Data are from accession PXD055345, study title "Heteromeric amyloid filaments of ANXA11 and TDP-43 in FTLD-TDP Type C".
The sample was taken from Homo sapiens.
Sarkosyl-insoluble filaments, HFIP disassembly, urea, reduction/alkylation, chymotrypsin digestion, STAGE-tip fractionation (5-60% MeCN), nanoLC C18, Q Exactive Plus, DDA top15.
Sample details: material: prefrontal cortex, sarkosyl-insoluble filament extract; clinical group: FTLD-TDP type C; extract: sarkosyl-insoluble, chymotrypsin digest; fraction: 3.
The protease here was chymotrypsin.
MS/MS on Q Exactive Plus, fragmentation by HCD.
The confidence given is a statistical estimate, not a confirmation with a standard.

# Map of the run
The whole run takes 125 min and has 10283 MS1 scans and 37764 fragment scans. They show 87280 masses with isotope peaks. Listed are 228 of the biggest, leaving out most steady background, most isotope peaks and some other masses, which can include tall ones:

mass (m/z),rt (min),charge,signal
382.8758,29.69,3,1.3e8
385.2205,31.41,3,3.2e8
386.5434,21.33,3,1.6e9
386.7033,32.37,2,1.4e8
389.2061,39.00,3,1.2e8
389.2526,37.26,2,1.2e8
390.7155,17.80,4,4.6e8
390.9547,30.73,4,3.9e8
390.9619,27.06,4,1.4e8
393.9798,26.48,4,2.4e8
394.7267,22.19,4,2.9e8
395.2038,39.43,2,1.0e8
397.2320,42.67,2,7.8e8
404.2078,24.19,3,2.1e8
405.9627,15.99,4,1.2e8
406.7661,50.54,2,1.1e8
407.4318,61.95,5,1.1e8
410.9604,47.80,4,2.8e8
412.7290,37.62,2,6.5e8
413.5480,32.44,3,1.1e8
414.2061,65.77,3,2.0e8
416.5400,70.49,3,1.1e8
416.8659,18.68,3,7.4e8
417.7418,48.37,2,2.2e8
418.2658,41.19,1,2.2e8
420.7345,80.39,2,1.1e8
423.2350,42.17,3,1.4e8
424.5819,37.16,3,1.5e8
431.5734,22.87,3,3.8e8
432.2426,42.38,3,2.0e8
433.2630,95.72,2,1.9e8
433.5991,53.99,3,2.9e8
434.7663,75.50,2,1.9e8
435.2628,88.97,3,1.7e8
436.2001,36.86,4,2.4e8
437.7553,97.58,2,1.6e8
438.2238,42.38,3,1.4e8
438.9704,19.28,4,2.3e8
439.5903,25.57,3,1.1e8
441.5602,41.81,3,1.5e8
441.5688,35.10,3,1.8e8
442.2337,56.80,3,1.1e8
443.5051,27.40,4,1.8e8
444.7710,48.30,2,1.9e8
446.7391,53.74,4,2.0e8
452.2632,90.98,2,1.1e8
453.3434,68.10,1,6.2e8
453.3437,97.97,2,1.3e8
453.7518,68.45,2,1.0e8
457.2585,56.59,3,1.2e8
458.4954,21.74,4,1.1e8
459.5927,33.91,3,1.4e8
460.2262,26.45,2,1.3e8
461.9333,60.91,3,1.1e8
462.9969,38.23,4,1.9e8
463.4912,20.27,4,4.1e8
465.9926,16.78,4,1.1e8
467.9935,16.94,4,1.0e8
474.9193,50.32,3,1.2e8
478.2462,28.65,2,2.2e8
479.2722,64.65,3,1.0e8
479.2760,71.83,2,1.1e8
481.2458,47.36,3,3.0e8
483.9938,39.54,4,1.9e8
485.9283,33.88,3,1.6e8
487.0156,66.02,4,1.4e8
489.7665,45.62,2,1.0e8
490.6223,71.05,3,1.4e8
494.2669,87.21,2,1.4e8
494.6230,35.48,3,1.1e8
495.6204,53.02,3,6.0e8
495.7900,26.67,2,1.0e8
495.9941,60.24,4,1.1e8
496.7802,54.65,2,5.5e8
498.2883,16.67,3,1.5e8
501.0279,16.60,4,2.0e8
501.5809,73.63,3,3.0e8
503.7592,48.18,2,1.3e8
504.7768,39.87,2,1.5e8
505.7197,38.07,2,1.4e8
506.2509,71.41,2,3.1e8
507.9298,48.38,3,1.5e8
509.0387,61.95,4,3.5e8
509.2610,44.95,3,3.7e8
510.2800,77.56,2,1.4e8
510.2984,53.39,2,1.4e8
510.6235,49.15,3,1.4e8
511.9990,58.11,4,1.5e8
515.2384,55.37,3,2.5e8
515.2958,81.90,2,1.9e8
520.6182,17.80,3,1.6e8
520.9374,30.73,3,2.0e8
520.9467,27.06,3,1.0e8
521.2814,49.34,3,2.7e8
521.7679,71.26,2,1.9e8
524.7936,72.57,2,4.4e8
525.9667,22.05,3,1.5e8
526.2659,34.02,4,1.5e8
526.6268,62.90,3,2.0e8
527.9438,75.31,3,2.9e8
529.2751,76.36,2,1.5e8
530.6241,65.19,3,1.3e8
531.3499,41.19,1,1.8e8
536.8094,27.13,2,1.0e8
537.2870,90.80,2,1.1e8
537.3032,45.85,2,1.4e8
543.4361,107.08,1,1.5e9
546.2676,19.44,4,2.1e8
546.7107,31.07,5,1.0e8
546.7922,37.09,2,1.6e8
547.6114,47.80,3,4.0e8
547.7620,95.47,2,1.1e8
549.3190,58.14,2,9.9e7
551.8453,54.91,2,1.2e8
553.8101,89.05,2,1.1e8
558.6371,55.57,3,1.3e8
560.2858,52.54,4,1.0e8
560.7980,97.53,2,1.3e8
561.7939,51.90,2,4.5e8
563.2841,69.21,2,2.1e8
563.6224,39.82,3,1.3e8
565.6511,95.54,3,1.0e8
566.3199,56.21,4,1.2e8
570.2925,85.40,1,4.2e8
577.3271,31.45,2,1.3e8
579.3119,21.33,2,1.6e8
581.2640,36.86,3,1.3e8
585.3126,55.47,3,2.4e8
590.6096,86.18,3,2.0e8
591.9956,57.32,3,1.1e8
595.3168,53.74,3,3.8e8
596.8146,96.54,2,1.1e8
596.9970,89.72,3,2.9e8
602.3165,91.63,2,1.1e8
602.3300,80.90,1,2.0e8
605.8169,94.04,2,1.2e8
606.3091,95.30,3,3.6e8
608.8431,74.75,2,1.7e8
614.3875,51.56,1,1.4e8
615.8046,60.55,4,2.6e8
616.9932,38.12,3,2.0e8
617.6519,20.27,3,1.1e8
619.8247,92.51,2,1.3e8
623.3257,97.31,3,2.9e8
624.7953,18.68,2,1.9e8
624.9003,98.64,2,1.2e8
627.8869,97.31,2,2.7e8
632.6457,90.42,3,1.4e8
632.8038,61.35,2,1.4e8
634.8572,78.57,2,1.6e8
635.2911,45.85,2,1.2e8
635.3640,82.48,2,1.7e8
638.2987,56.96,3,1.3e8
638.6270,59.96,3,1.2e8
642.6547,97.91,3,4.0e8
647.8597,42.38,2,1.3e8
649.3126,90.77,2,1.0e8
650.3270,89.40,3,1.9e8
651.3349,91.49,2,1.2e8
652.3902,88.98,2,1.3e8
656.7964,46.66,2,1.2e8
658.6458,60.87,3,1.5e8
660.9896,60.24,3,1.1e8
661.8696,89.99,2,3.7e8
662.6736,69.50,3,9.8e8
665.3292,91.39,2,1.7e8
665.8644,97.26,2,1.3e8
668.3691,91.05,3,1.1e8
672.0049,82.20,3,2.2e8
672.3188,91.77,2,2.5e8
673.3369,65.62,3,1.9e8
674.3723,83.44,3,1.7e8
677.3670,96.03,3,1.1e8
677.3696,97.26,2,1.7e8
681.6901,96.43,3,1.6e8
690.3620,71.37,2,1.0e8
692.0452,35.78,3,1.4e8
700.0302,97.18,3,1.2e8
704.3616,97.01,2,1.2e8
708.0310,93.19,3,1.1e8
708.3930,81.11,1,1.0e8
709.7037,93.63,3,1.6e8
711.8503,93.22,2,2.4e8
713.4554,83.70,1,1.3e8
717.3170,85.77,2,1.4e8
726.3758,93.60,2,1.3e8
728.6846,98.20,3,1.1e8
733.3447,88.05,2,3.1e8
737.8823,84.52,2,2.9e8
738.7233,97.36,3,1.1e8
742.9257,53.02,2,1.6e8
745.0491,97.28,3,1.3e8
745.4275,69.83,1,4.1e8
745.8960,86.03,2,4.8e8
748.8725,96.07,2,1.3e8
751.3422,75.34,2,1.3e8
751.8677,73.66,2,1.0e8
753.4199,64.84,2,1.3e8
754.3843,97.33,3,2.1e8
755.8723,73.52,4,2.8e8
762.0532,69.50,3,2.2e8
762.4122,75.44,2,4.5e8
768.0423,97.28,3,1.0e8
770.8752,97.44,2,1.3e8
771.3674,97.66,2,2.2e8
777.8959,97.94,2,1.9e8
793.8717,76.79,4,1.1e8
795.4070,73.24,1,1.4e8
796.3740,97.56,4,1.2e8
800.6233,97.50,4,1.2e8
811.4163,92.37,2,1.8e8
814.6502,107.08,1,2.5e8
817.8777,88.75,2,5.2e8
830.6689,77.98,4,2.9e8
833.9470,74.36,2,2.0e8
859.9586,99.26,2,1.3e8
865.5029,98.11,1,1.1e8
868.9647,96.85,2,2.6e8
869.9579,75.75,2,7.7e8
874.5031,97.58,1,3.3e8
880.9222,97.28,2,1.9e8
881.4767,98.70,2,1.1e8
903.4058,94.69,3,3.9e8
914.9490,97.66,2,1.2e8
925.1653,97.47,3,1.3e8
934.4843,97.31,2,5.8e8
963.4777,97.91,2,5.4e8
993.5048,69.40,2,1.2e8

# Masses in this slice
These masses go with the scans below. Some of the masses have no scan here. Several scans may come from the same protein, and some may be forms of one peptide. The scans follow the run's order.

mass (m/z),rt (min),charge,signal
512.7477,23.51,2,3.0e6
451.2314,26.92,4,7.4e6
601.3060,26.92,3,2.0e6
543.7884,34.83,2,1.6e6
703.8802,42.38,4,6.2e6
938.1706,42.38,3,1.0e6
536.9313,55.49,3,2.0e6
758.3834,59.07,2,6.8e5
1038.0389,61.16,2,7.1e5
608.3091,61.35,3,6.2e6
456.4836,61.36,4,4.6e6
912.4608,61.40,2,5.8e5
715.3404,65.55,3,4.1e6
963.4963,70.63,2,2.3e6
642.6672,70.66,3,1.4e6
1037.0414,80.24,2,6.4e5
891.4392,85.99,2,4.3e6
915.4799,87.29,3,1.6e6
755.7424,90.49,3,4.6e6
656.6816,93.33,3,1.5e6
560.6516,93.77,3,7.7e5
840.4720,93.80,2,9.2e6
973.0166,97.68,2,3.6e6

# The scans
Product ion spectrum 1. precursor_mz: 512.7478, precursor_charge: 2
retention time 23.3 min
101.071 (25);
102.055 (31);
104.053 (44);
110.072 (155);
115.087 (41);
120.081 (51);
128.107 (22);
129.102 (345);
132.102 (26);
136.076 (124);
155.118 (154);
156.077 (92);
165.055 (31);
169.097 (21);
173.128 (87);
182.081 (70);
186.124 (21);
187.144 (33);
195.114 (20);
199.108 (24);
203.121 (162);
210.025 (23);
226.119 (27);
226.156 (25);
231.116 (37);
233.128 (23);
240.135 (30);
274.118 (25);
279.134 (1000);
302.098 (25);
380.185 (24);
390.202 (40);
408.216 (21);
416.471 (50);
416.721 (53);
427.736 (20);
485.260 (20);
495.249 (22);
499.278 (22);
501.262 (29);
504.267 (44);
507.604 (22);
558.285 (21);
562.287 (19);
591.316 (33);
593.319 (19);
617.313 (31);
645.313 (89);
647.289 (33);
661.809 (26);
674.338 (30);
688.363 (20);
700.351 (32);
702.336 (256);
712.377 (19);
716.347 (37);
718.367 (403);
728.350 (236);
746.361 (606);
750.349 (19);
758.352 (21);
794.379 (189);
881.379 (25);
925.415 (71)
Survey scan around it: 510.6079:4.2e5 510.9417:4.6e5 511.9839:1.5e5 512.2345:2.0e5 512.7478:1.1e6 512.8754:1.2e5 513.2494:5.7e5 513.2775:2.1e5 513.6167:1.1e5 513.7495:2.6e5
Peak identities:
279.134  y2
746.361  b7
718.367  a7
728.350  b7-18
794.379  y7
203.121  a2
136.076  imm Y
645.313  b6
925.415  y8
182.081  y1
104.053  imm M
231.116  b2
501.262  b4
380.185  y3
199.108  int TP
558.285  b5
Match: VMNRGSTPY
Match probability: 99%
Could also be: none in contention
Protein: Acetyl-CoA acetyltransferase, mitochondrial (ACAT1, P24752)

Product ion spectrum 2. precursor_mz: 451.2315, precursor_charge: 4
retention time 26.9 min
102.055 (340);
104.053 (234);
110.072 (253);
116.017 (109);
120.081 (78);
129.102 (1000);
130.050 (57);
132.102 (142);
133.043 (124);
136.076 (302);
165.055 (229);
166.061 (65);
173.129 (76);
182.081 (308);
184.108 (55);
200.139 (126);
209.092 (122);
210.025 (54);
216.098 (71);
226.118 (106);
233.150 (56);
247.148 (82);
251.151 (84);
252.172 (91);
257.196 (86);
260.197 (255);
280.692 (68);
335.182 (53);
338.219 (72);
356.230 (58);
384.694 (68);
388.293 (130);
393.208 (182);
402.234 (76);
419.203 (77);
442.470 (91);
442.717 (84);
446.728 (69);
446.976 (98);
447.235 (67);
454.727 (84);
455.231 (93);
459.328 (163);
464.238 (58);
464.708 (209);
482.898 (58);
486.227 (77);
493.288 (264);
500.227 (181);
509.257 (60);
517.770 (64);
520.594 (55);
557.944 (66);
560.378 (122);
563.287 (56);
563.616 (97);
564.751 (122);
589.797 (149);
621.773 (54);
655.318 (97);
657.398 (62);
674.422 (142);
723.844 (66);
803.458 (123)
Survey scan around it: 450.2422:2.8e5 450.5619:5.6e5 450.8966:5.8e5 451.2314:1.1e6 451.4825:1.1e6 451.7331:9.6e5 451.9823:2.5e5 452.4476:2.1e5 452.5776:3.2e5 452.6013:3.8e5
Peak identities:
102.055  imm E
493.288  b4
260.197  y2
110.072  imm H
104.053  imm M
464.708  b8^2
500.227  b9^2
459.328  y4
589.797  y11^2
674.422  y6
132.102  y1
388.293  y3
200.139  int AK
133.043  imm C(cam)
803.458  y7
564.751  b10^2
560.378  y5
226.118  b2-17
446.976  prec-17^4
655.318  y12^2
257.196  int KK
251.151  int IH
247.148  b4^2
402.234  y7^2
338.219  b3-18
216.098  int NT
446.728  prec-18^4
280.692  y5^2
384.694  b7^2
723.844  y13^2
517.770  y9^2
657.398  y6-17
509.257  y9-17^2
356.230  b3
482.898  y13^3
563.287  y15^3
520.594  y14^3
621.773  b11^2
Match: NKIHMGSC(+57.02)AENTAKKL
Match probability: 99%
Could also be: none in contention
Protein: Acetyl-CoA acetyltransferase, mitochondrial (ACAT1, P24752)

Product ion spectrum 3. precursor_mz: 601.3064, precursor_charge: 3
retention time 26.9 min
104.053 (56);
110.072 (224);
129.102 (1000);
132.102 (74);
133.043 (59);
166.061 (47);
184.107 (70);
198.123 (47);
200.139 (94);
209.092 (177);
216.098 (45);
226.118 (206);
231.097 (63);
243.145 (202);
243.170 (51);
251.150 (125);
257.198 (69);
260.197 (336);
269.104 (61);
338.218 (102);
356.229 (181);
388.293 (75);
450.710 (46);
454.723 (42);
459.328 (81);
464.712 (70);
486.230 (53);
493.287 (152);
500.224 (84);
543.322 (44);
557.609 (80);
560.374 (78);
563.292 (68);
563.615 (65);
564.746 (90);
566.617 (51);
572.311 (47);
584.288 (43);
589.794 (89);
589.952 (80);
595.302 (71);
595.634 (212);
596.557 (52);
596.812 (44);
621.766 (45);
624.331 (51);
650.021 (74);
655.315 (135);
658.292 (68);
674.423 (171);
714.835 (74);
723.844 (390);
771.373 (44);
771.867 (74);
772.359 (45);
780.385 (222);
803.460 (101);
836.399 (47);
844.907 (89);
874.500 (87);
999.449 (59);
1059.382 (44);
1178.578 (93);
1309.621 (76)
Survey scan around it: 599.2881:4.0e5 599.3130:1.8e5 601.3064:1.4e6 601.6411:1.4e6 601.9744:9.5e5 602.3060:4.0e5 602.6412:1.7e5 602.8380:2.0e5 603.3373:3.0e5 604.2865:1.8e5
The same neutral mass as scan 2, at another charge and at about the same time. Recurring here: that scan's y4, y5, y6, y7, y11^2, y12^2, y13^2 and y15^3.
Peak identities:
723.844  y13^2
260.197  y2
110.072  imm H
780.385  y14^2
595.634  prec-17^3
226.118  b2-17
243.145  b2
356.229  b3
674.423  y6
493.287  b4
655.315  y12^2
251.150  int IH
338.218  b3-18
803.460  y7
200.139  int AK
1178.578  y11
564.746  b10^2
589.794  y11^2
874.500  y8
500.224  b9^2
459.328  y4
560.374  y5
1309.621  y12
388.293  y3
771.867  b14^2
132.102  y1
714.835  y13-18^2
595.302  prec-18^3
464.712  b8^2
257.198  int KK
563.292  y15^3
269.104  int HM
133.043  imm C(cam)
999.449  b9
104.053  imm M
243.170  y2-17
624.331  b5
621.766  b11^2
216.098  int NT
771.373  y14-18^2
Match: NKIHMGSC(+57.02)AENTAKKL
Match probability: 99%
Could also be: none in contention
Protein: Acetyl-CoA acetyltransferase, mitochondrial (ACAT1, P24752)

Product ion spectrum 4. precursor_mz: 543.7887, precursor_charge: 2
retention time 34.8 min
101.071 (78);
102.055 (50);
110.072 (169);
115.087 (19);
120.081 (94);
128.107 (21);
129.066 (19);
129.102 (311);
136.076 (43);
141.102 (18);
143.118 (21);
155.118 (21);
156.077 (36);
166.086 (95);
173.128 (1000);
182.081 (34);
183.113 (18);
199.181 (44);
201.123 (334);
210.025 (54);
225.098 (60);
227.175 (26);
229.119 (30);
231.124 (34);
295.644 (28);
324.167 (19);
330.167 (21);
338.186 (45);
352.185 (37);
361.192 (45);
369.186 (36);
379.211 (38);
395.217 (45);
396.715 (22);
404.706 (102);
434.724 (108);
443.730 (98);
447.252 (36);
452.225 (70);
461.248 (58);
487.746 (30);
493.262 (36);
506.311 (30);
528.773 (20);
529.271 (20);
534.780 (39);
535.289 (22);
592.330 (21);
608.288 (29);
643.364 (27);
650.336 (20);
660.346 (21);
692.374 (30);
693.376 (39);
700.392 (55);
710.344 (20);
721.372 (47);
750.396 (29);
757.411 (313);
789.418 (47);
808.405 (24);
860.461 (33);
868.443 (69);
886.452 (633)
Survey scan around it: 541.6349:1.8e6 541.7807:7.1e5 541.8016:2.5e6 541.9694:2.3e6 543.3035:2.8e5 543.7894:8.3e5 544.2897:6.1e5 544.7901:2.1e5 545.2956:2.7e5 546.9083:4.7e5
Peak identities:
173.128  a2
886.452  y8
201.123  b2
757.411  y7
110.072  imm H
434.724  y8-18^2
404.706  b8^2
443.730  y8^2
166.086  y1
120.081  imm F
868.443  y8-18
461.248  b9^2
700.392  y6
102.055  imm E
534.780  prec-18^2
379.211  y7^2
493.262  y9^2
369.186  b7^2
229.119  int VE
506.311  y4
643.364  y5
808.405  b8
330.167  b3
183.113  b2-18
Match: TVEGGHRAIF
Match probability: 99%
Could also be: none in contention
Protein: Prohibitin-2 (PHB2, Q99623)

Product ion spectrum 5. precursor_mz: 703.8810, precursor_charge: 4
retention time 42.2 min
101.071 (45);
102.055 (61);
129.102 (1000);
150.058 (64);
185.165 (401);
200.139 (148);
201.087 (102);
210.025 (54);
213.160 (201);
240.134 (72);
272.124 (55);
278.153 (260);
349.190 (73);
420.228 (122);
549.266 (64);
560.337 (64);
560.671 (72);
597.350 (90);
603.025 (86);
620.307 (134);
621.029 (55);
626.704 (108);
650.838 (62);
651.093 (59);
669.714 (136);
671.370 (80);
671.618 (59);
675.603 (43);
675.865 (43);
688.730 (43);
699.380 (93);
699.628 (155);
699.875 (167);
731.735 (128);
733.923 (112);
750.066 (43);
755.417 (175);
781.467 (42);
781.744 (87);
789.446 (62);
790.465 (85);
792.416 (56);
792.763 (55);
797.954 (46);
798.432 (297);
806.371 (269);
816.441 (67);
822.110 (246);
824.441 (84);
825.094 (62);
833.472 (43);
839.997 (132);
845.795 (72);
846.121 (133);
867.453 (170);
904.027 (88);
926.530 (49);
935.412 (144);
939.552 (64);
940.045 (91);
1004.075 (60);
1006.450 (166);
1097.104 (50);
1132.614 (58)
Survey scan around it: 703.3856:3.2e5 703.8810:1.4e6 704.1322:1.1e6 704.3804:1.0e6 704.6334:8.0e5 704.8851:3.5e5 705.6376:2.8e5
Peak identities:
185.165  a2
798.432  b21^3
806.371  y8
278.153  y2
822.110  b22^3
213.160  b2
755.417  b20^3
867.453  y23^3
699.875  prec-17^4 iso1
1006.450  y10
699.628  prec-17^4
200.139  int KA
935.412  y9
669.714  b17^3
620.307  y6
839.997  b14^2
731.735  b19^3
420.228  y4
733.923  b12^2
626.704  b16^3
201.087  int AE
699.380  prec-18^4
904.027  b15^2
781.744  y21^3
603.025  b15^3
790.465  b13^2
824.441  y22^3
349.190  y3
560.671  b14^3 iso1
845.795  b23^3
150.058  y1
939.552  b16^2
549.266  y5
560.337  b14^3
650.838  y23^4
102.055  imm E
1004.075  b17^2
651.093  y23^4 iso1
1132.614  b20^2
272.124  int AEA
1097.104  b19^2
926.530  b8
101.071  imm Q
688.730  b18^3
781.467  b13-18^2
Match: LVEKAKQEQRQKIVQAEGEAEAAKM
Match probability: 99%
Could also be: none in contention
Protein: Prohibitin-2 (PHB2, Q99623)

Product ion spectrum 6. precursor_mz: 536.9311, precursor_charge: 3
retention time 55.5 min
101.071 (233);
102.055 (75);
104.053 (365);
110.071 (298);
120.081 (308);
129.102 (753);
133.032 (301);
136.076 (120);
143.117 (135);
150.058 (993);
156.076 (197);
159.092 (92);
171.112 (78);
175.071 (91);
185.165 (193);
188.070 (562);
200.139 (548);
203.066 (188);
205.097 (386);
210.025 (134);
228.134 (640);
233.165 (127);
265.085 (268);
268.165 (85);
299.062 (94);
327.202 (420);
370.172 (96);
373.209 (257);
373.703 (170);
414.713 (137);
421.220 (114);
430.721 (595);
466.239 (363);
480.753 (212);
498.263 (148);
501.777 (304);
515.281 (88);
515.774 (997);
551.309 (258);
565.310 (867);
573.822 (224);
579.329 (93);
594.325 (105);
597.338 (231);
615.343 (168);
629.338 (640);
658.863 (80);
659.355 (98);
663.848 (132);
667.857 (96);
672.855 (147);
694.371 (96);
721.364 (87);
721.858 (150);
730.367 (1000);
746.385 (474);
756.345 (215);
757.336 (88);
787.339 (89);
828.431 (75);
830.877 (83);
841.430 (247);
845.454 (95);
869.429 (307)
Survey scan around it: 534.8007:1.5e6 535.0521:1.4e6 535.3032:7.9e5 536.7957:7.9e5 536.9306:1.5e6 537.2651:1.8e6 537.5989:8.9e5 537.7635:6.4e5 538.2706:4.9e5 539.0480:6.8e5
Peak identities:
730.367  b13^2
515.774  b9^2
150.058  y1
565.310  b10^2
228.134  int VQ
629.338  b11^2
430.721  b7^2
200.139  int VQ-28
327.202  int VVQ
104.053  imm M
466.239  b8^2
120.081  imm F
265.085  y2
373.209  b6^2
101.071  imm Q
203.066  int SD
721.858  b13-17^2
672.855  b12^2
143.117  a2
663.848  b12-18^2
175.071  int SD-28
721.364  b13-18^2
171.112  b2
Match: IGRRFDDAVVQSDM
Match probability: 99%
Could also be: none in contention
Protein: Heat shock cognate 71 kDa protein (HSPA8, P11142)

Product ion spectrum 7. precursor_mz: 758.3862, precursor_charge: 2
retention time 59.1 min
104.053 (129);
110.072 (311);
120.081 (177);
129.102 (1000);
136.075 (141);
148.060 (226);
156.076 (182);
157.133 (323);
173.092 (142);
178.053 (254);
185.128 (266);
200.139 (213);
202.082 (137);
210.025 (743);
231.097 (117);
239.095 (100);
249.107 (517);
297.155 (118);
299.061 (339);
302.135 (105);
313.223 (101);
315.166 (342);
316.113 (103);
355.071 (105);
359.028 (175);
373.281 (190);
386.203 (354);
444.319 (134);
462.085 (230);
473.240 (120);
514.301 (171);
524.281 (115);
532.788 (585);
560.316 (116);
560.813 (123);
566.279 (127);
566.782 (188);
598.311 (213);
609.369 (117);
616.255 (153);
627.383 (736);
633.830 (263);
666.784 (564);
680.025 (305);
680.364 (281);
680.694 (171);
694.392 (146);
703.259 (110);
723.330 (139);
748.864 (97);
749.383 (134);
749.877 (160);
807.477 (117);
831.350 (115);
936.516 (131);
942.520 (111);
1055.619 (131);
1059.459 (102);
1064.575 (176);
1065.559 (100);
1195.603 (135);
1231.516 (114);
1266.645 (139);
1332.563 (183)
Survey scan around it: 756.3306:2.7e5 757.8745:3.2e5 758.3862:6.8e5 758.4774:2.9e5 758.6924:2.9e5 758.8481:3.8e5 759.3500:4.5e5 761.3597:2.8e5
Peak identities:
532.788  b9^2
249.107  y2
110.072  imm H
633.830  b11^2
148.060  y1
598.311  b10^2
1064.575  b9
694.392  b6
1266.645  b11
1195.603  b10
936.516  b8
104.053  imm M
231.097  y2-18
807.477  b7
524.281  b9-17^2
302.135  y3-18
748.864  prec-18^2
Match: KLLSDHIEQMATE at M+1
Match probability: 90%
Could also be: none in contention
Protein: Uncharacterized protein KIAA0513 (KIAA0513, O60268)

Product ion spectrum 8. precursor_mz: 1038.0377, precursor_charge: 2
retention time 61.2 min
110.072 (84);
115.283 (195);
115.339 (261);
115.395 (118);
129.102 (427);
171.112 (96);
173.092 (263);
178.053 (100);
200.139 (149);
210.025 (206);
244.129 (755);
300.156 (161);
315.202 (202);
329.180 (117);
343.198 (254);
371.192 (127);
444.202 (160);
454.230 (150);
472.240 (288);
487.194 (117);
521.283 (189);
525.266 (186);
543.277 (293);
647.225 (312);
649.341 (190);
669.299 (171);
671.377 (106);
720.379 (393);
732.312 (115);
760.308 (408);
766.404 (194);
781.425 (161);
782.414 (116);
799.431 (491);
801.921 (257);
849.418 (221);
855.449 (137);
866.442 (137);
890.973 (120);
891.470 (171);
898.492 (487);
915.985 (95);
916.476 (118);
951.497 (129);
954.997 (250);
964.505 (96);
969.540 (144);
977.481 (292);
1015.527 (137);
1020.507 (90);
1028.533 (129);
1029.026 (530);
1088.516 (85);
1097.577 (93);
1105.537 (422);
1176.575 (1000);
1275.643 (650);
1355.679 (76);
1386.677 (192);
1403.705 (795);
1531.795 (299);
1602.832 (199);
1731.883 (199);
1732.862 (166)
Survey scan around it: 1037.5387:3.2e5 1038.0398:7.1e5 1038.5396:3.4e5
Peak identities:
1176.575  y10
1403.705  y12
244.129  b3
1275.643  y11
1029.026  prec-17^2
799.431  b8
898.492  b9
1105.537  y9
720.379  y6
1531.795  y13
543.277  b6
977.481  y8
472.240  b5
173.092  b2
801.921  y14^2
343.198  b4
954.997  b18^2
849.418  y7
315.202  a4
1602.832  y14
1731.883  y15
766.404  y13^2
1386.677  y12-17
649.341  y5
521.283  y4
525.266  b6-18
891.470  b17^2 iso1
781.425  b8-18
300.156  int AVE
454.230  b5-18
200.139  int AK
969.540  b10
866.442  y15^2
855.449  b16^2
1028.533  prec-18^2
951.497  y17^2
371.192  int AAVE
890.973  b17^2
329.180  int EAK
671.377  b7
171.112  int AV
1088.516  y9-17
Match: TAAVEAKQVAQQEAQRAQF at M+1
Match probability: 99%
Could also be: none in contention
Protein: Prohibitin-2 (PHB2, Q99623)

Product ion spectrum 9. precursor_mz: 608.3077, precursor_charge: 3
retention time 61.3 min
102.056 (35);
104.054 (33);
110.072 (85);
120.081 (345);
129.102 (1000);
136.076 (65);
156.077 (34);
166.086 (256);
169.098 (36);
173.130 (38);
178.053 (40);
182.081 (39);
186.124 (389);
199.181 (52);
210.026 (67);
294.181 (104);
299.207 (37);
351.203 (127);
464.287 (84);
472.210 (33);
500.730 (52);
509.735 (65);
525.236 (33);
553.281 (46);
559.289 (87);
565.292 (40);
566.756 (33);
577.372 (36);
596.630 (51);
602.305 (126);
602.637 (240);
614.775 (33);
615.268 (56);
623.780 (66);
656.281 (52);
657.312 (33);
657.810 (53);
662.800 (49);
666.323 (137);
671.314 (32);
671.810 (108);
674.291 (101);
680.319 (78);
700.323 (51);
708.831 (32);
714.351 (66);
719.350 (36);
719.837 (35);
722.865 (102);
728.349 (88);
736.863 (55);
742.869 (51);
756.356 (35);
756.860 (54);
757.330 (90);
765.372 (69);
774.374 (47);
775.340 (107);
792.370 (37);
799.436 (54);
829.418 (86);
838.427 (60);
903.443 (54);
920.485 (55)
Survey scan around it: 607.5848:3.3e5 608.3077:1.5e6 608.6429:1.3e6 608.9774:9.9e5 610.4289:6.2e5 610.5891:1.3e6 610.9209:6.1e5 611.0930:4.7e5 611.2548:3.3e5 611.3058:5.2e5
Peak identities:
186.124  int GK
120.081  imm F
166.086  y1
602.637  prec-17^3
351.203  y3
602.305  prec-18^3
671.810  b12-17^2
775.340  b7
294.181  y2
674.291  b6
757.330  b7-18
728.349  b13-17^2
829.418  b15^2
464.287  y4
680.319  b12^2
765.372  b14^2
623.780  b11^2
509.735  b9^2
838.427  y15-18^2
615.268  b11-17^2
736.863  b13^2
920.485  y8
756.860  b14-17^2
903.443  b8
656.281  b6-18
500.730  b9-18^2
565.292  y15^3
299.207  int LGK
577.372  y5
102.056  a1
472.210  b4
566.756  b10^2
525.236  b5-18
104.054  imm M
614.775  b11-18^2
671.314  b12-18^2
Match: EGERAMTKDNNLLGKF
Match probability: 99%
Could also be: none in contention
Protein: Heat shock cognate 71 kDa protein (HSPA8, P11142) (or a close relative)

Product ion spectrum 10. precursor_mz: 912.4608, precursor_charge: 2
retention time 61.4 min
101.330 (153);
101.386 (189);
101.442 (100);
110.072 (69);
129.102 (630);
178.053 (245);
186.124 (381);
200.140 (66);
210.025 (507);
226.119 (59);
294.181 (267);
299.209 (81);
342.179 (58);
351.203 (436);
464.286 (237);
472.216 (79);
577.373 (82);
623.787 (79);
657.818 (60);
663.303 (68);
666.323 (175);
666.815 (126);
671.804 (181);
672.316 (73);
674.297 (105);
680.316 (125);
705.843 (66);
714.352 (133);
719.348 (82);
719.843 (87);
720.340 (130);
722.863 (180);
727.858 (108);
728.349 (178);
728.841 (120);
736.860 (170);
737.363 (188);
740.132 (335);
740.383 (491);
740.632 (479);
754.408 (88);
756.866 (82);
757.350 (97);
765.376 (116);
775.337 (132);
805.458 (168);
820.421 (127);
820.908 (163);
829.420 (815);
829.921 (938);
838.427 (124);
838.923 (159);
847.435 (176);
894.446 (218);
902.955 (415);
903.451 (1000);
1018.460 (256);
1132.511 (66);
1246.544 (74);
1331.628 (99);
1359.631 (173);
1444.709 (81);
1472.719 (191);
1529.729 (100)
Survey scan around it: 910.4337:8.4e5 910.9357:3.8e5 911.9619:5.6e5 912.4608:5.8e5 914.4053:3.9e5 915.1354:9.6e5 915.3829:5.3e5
Peak identities:
903.451  b8
829.921  b15^2 iso1
829.420  b15^2
351.203  y3
902.955  prec-18^2
186.124  int GK
294.181  y2
1018.460  b9
464.286  y4
1472.719  b13
737.363  b13^2 iso1
671.804  b12-17^2
728.349  b13-17^2
847.435  y15^2
1359.631  b12
736.860  b13^2
805.458  y7
820.908  b15-17^2
838.923  y15-17^2
775.337  b7
820.421  b15-18^2
680.316  b12^2
838.427  y15-18^2
765.376  b14^2
727.858  b13-18^2
674.297  b6
1529.729  b14
754.408  y13^2
577.373  y5
756.866  b14-17^2
299.209  int LGK
623.787  b11^2
472.216  b4
1246.544  b11
1132.511  b10
342.179  int NNL
Match: EGERAMTKDNNLLGKF at M+1
Match probability: 99%
Could also be: none in contention
Protein: Heat shock cognate 71 kDa protein (HSPA8, P11142) (or a close relative)

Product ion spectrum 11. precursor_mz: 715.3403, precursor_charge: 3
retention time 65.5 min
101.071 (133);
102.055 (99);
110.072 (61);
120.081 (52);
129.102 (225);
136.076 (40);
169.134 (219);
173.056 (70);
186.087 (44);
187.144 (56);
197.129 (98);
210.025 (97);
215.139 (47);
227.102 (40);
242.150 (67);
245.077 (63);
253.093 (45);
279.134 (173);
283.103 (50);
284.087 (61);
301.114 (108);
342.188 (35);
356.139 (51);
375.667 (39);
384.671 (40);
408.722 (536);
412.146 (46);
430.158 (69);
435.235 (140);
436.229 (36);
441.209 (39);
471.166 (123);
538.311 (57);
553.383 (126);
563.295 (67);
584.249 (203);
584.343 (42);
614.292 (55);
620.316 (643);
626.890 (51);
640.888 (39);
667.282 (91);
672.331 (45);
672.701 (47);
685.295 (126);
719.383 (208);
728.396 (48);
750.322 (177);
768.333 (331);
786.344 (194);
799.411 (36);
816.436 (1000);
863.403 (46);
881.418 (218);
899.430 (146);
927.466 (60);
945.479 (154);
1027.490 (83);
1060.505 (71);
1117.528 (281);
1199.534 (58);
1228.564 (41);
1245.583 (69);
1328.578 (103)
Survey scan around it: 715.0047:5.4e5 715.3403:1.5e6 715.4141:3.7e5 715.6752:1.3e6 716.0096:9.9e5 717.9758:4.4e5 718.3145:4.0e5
Peak identities:
816.436  y7
620.316  y5
408.722  y7^2
768.333  b7-18
1117.528  y10
169.134  int PV-28
881.418  b8-18
719.383  y6
584.249  b5
786.344  b7
279.134  y2
945.479  y8
899.430  b8
435.235  y3
101.071  imm Q
685.295  b6
471.166  b4
301.114  int QGD
1328.578  b12
102.055  imm E
197.129  int PV
667.282  b6-18
1027.490  b9
1060.505  y9
173.056  int GD
430.158  int QGDE
1245.583  y11
563.295  y4
242.150  int IQ
245.077  int DE
110.072  imm H
927.466  y8-18
1199.534  b11
538.311  int PVGQR
187.144  int LT-28
614.292  y11-18^2
356.139  b3
215.139  int LT
253.093  int HD
186.087  int QG
1228.564  y11-17
227.102  int EP
136.076  imm Y
384.671  b7-18^2
441.209  b8-18^2
799.411  y7-17
342.188  int GQR
Match: SMHDLTTIQGDEPVGQRPY
Match probability: 99%
Could also be: none in contention
Protein: Receptor expression-enhancing protein 3 (REEP3, Q6NUK4)

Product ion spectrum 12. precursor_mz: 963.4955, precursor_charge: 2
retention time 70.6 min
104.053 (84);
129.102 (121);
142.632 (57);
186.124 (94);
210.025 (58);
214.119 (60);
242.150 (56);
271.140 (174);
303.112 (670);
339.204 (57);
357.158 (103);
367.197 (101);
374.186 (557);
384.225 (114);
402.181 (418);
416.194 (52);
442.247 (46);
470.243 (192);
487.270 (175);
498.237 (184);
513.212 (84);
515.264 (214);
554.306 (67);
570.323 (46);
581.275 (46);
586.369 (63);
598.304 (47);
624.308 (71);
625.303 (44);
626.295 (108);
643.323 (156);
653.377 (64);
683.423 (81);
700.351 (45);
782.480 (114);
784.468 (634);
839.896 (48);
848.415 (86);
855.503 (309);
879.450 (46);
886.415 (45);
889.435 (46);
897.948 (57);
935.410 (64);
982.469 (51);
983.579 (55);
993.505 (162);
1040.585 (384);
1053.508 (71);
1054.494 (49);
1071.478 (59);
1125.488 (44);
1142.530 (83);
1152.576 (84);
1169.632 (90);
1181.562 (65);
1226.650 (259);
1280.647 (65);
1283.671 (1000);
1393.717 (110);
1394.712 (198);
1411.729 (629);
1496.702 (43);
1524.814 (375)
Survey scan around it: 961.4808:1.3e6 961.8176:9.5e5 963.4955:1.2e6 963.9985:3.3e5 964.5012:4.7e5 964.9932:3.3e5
Peak identities:
1283.671  y13
303.112  b3
784.468  y7
1411.729  y14
374.186  a4
402.181  b4
1040.585  y10
1524.814  y15
855.503  y8
1226.650  y12
515.264  b5
1394.712  y14-17
498.237  b5-17
487.270  a5
271.140  int GNV
643.323  b6
384.225  int GNVL
1393.717  y14-18
626.295  b6-17
186.124  int NV-28
1169.632  y11
848.415  b17^2
104.053  imm M
1142.530  b12
554.306  int PTRQA
653.377  int PTRQAV
586.369  y5
214.119  int NV
897.948  b18^2
242.150  int LQ
839.896  b17-17^2
889.435  b18-17^2
700.351  b7
886.415  b9
Match: MGNVLQGGEGQAPTRQAVL
Match probability: 99%
Could also be: none in contention
Protein: Acetyl-CoA acetyltransferase, mitochondrial (ACAT1, P24752)

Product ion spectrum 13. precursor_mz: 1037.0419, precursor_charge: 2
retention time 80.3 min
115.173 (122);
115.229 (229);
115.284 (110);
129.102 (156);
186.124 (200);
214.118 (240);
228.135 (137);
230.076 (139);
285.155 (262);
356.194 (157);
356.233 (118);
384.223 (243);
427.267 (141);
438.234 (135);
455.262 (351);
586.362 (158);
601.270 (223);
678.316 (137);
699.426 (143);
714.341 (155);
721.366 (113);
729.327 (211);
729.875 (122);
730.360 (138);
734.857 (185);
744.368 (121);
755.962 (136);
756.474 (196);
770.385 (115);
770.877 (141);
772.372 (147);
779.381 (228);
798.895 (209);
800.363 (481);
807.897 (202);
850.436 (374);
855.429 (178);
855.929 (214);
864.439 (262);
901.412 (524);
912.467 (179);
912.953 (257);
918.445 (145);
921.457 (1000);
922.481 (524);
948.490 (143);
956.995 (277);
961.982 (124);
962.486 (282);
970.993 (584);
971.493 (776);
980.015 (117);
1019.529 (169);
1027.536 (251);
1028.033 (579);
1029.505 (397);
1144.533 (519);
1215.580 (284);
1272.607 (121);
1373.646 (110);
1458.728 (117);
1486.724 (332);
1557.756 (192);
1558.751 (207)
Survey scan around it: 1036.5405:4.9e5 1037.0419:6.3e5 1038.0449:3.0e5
Peak identities:
921.457  b18^2
971.493  b19^2 iso1
970.993  b19^2
1028.033  prec-17^2
901.412  b8
1144.533  b10
800.363  b7
1029.505  b9
1486.724  b14
1215.580  b11
962.486  b19-17^2
864.439  b17^2
285.155  int GLN
912.953  b18-17^2
1027.536  prec-18^2
384.223  int GLNV
214.118  int NV
779.381  b15^2
601.270  b5
855.929  b17-17^2
729.327  b6
798.895  b16-18^2
1558.751  b15 iso1
807.897  b16^2
186.124  int NV-28
1557.756  b15
734.857  b14-18^2
855.429  b17-18^2
586.362  y6
356.194  int AGLN
772.372  a7
770.877  b15-17^2
230.076  b2
228.135  int LN
678.316  b13-18^2
961.982  b19-18^2
1272.607  b12
1458.728  a14
770.385  b15-18^2
1373.646  b13
Match: NDSQRQATKDAGTIAGLNVL at M+1
Match probability: 99%
Could also be: none in contention
Protein: Heat shock cognate 71 kDa protein (HSPA8, P11142)

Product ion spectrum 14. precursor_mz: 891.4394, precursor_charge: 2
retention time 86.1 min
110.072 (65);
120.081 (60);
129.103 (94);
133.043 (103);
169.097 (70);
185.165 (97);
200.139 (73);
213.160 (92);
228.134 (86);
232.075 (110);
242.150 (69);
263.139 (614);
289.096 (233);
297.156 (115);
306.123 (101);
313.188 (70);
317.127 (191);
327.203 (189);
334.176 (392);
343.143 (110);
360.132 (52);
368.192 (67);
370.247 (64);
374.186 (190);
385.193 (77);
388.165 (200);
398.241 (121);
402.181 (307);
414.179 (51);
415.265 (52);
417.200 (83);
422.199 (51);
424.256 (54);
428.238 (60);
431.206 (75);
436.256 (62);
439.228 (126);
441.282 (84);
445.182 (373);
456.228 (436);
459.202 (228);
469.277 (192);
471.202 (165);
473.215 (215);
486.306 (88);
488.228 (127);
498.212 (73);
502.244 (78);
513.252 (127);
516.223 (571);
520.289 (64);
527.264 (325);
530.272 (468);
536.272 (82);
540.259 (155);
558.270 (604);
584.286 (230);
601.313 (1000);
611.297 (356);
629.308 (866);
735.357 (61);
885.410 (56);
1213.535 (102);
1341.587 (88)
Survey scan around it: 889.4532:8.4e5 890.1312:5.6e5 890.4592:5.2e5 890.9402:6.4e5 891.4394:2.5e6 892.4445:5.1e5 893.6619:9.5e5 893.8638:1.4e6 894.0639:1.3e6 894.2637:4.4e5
Peak identities:
327.203  b3
1213.535  y11
185.165  a2
213.160  b2
1341.587  y12
735.357  y7
120.081  imm F
Match: VLNLQDESFTRGSDSL at M+1
Match probability: 45%
Could also be: none in contention
Protein: Prohibitin-2 (PHB2, Q99623), if the peptide is right

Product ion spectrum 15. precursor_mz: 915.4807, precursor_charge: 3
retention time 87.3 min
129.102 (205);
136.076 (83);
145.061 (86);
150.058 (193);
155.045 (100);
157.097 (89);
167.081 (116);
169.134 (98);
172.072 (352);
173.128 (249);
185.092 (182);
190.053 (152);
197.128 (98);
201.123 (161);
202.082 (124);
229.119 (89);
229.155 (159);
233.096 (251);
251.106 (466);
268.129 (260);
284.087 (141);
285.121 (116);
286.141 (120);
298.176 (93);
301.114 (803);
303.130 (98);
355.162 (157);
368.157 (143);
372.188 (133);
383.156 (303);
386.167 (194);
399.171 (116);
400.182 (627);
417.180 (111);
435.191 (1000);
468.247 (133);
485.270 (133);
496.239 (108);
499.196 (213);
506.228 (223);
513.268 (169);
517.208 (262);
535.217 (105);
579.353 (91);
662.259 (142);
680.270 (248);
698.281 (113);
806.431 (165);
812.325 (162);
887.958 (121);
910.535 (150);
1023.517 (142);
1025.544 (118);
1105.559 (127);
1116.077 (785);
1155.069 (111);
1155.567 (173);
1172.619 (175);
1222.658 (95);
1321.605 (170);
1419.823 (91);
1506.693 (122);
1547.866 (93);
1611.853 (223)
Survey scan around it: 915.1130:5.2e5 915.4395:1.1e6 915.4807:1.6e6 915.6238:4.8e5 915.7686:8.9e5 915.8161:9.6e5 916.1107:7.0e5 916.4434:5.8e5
Peak identities:
301.114  b3
1116.077  y20^2
400.182  b4
172.072  b2
383.156  b4-17
1172.619  y21^2
1321.605  y11
513.268  b5
812.325  y6
284.087  b3-17
485.270  a5
372.188  a4
1506.693  y13
496.239  b5-17
155.045  b2-17
298.176  int PVT
136.076  imm Y
Match: GNEVIPVTVTVKGQPDVVVKEDEEY at M+1
Match probability: 90%
Could also be: none in contention
Protein: Acetyl-CoA acetyltransferase, mitochondrial (ACAT1, P24752)

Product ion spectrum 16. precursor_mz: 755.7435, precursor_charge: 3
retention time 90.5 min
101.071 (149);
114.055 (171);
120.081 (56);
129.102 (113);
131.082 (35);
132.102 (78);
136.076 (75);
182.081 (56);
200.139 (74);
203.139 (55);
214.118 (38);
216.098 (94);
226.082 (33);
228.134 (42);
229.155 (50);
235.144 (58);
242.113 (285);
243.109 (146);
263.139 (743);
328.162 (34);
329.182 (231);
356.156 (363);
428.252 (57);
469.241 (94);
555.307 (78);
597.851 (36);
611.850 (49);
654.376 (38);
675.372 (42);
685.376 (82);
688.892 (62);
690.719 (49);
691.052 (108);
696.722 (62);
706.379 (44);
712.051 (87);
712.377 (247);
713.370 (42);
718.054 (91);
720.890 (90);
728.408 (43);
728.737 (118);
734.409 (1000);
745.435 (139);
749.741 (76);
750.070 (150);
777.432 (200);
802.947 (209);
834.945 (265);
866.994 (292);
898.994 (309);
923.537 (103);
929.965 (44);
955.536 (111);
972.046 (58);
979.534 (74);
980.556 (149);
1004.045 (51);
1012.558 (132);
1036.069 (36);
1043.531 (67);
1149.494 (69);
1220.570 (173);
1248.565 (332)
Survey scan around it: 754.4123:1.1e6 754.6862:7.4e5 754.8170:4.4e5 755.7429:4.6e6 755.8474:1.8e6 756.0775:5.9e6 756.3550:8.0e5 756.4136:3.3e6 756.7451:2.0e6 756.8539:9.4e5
Peak identities:
734.409  prec-64^3
356.156  b3
898.994  y18^2
866.994  y18-64^2
242.113  b2
834.945  y17^2
712.377  y15-17^2
802.947  y17-64^2
777.432  y16^2
114.055  b1
750.070  prec-17^3
980.556  y20-64^2
101.071  imm Q
745.435  y16-64^2
1012.558  y20^2
955.536  y19^2
923.537  y19-64^2
469.241  b4
720.890  y15^2
685.376  y14^2
555.307  b10^2
132.102  y1
749.741  prec-18^3
979.534  y11-64
1043.531  y11
688.892  y15-64^2
428.252  int KDLA
203.139  y2
1004.045  y20-17^2
611.850  b11^2
675.372  y20^3
214.118  a2
328.162  a3
Match: (+42.01)-AQNLKDLAGRLPAGPRGM(+15.99)GTAL
Match probability: 99%
Could also be: none in contention
Protein: Prohibitin-2 (PHB2, Q99623)

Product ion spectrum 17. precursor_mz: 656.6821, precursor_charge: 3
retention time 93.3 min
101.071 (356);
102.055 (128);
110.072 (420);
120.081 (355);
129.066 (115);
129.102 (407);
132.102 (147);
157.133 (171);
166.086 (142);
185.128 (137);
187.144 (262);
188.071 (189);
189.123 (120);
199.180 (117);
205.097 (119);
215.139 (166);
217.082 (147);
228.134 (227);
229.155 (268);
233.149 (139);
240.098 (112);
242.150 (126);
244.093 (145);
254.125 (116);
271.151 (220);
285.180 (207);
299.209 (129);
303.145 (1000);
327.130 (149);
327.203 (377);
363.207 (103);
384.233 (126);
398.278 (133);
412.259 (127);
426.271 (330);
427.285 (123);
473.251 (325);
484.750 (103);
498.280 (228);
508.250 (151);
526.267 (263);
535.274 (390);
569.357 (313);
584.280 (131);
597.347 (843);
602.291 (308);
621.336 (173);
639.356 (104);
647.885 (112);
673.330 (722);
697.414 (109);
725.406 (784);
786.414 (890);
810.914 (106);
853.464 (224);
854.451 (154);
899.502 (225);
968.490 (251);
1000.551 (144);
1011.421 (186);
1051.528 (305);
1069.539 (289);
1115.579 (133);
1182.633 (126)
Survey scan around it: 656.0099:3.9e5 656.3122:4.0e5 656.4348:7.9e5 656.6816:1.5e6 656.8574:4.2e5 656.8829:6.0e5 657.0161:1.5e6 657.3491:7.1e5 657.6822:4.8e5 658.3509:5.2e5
Peak identities:
303.145  y2
786.414  y7
597.347  b6
725.406  b7
673.330  y6
110.072  imm H
535.274  b10^2
327.203  int IGGV
101.071  imm Q
120.081  imm F
473.251  y4
602.291  y5
1051.528  b10-18
1069.539  b10
526.267  b10-18^2
187.144  int TI-28
968.490  b9
498.280  b5
228.134  int VQ
899.502  y8
853.464  b8
271.151  b2
157.133  int LA-28
215.139  int TI
217.082  int DT
244.093  int QD
1000.551  y9
166.086  y1
185.128  int LA
1115.579  y10
584.280  y5-18
102.055  imm E
384.233  b3
1182.633  b11
254.125  b2-17
697.414  a7
639.356  b12-18^2
484.750  b9^2
363.207  b7^2
Match: NRIGGVQQDTILAEGLHF
Match probability: 99%
Could also be: none in contention
Protein: Prohibitin-2 (PHB2, Q99623)

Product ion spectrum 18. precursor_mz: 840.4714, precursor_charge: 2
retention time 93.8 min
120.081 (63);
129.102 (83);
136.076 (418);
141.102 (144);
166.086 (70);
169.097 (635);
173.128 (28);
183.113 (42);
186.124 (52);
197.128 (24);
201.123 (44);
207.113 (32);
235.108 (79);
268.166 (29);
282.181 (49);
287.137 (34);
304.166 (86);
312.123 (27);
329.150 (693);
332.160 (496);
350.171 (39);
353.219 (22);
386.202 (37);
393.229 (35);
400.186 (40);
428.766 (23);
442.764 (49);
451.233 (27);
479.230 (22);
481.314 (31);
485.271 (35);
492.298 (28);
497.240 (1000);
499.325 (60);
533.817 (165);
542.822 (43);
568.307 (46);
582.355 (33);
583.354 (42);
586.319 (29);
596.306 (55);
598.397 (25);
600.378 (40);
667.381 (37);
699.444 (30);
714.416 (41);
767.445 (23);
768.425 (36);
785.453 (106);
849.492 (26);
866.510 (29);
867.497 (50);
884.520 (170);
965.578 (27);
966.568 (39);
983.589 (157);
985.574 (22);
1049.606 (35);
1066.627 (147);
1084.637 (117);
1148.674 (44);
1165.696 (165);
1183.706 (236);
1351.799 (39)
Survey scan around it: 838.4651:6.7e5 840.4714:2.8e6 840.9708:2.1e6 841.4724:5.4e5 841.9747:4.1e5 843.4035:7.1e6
Peak identities:
497.240  y4
329.150  y2
169.097  int PA
332.160  int PAY
136.076  imm Y
1183.706  b12
884.520  b9
1165.696  b12-18
533.817  b11-18^2
983.589  b10
1066.627  b11-18
141.102  int PA-28
1084.637  b11
785.453  b8
235.108  int AY
166.086  y1
120.081  imm F
499.325  b5
596.306  y5
186.124  int GK
867.497  b9-17
282.181  b3-17
442.764  b9^2
201.123  int TV
542.822  b11^2
183.113  int TV-18
714.416  b7
600.378  b6
400.186  y3
1351.799  b14
966.568  b10-17
386.202  int VTNA
768.425  b8-17
393.229  b8^2
287.137  int TNA
582.355  b6-18
207.113  int AY-28
481.314  b5-18
866.510  b9-18
268.166  int VPA
173.128  int TV-28
492.298  b10^2
965.578  b10-18
197.128  int VP
767.445  b8-18
479.230  y4-18
Match: LGKTVTNAVVTVPAYF
Match probability: 99%
Could also be: none in contention
Protein: Heat shock cognate 71 kDa protein (HSPA8, P11142)

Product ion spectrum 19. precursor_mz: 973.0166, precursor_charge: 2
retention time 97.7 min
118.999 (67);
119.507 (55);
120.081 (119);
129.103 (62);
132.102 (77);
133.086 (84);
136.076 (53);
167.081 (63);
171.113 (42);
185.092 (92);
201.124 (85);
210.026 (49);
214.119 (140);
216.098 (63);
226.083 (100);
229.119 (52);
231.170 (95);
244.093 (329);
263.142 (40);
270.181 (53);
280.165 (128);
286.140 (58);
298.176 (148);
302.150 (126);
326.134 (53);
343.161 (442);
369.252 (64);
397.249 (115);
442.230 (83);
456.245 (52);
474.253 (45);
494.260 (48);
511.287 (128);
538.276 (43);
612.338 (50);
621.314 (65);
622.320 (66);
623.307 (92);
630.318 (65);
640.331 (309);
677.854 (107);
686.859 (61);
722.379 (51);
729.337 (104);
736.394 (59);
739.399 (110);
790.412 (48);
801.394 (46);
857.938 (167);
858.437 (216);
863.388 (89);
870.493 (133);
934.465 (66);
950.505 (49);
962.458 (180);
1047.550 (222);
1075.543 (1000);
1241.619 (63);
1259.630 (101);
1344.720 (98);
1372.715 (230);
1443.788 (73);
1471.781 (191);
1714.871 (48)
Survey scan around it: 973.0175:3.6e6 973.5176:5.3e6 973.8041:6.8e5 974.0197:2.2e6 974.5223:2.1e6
Peak identities:
1075.543  b9
343.161  int VNE
244.093  int NE
640.331  int PSIVNE
1372.715  b12
1047.550  a9
858.437  b15^2 iso1
1471.781  b13
962.458  b8
857.938  b15^2
298.176  int LPS
214.119  int VN
870.493  y8
511.287  int PSIVN
280.165  int LPS-18
677.854  b12-18^2
1259.630  b11
226.083  int NE-18
1344.720  a12
231.170  y2
185.092  int PS
863.388  b7
201.124  int SI
442.230  int VNEV
132.102  y1
1443.788  a13
934.465  a8
621.314  b11-18^2
630.318  b11^2
1241.619  b11-18
216.098  int NE-28
167.081  int PS-18
686.859  b12^2
736.394  b13^2
286.140  b3
136.076  imm Y
456.245  y4-18
229.119  int LD
1714.871  b15
474.253  y4
538.276  b9^2
171.113  b2
Match: GLDYEERVLPSIVNEVL
Match probability: 99%
Could also be: none in contention
Protein: Prohibitin-2 (PHB2, Q99623)

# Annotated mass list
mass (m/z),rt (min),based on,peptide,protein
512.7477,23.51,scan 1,VMNRGSTPY,ACAT1
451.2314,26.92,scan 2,NKIHMGSC(+57.02)AENTAKKL,ACAT1
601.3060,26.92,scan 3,NKIHMGSC(+57.02)AENTAKKL,ACAT1
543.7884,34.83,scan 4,TVEGGHRAIF,PHB2
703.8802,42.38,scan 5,LVEKAKQEQRQKIVQAEGEAEAAKM,PHB2
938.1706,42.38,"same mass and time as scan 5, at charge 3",LVEKAKQEQRQKIVQAEGEAEAAKM,PHB2
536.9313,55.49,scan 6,IGRRFDDAVVQSDM,HSPA8
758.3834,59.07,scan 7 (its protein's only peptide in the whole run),KLLSDHIEQMATE at M+1,KIAA0513 (rests on one peptide)
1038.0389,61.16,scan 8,TAAVEAKQVAQQEAQRAQF at M+1,PHB2
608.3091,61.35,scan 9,EGERAMTKDNNLLGKF,HSPA8 (or a close relative)
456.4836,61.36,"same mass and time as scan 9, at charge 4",EGERAMTKDNNLLGKF,HSPA8 (or a close relative)
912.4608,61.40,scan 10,EGERAMTKDNNLLGKF at M+1,HSPA8 (or a close relative)
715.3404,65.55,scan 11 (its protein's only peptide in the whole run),SMHDLTTIQGDEPVGQRPY,REEP3 (rests on one peptide)
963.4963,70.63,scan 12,MGNVLQGGEGQAPTRQAVL,ACAT1
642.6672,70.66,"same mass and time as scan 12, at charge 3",MGNVLQGGEGQAPTRQAVL,ACAT1
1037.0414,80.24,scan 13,NDSQRQATKDAGTIAGLNVL at M+1,HSPA8
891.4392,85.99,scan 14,VLNLQDESFTRGSDSL at M+1 (only a guess),"PHB2, if the peptide is right"
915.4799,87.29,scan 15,GNEVIPVTVTVKGQPDVVVKEDEEY at M+1,ACAT1
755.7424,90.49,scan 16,(+42.01)-AQNLKDLAGRLPAGPRGM(+15.99)GTAL,PHB2
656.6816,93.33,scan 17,NRIGGVQQDTILAEGLHF,PHB2
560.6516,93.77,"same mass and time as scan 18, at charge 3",LGKTVTNAVVTVPAYF,HSPA8
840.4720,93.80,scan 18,LGKTVTNAVVTVPAYF,HSPA8
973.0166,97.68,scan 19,GLDYEERVLPSIVNEVL,PHB2

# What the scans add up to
- Scans 1, 2, 3, 12 and 15: 4 peptides of Acetyl-CoA acetyltransferase, mitochondrial (ACAT1, P24752). These scans cover residues 91-109, 162-170, 189-204 and 232-256 of its 427 residues.
- Scans 4, 5, 8, 16, 17 and 19: 6 peptides of Prohibitin-2 (PHB2, Q99623). These scans cover residues 2-23, 42-51, 53-70, 125-141 and 194-237 of its 299 residues. Scan 14 may belong here too.
- Scans 6, 9, 10, 13 and 18: 4 peptides of Heat shock cognate 71 kDa protein (HSPA8, P11142). These scans cover residues 74-87, 135-170 and 444-459 of its 646 residues. 1 of the peptides could also come from a close relative.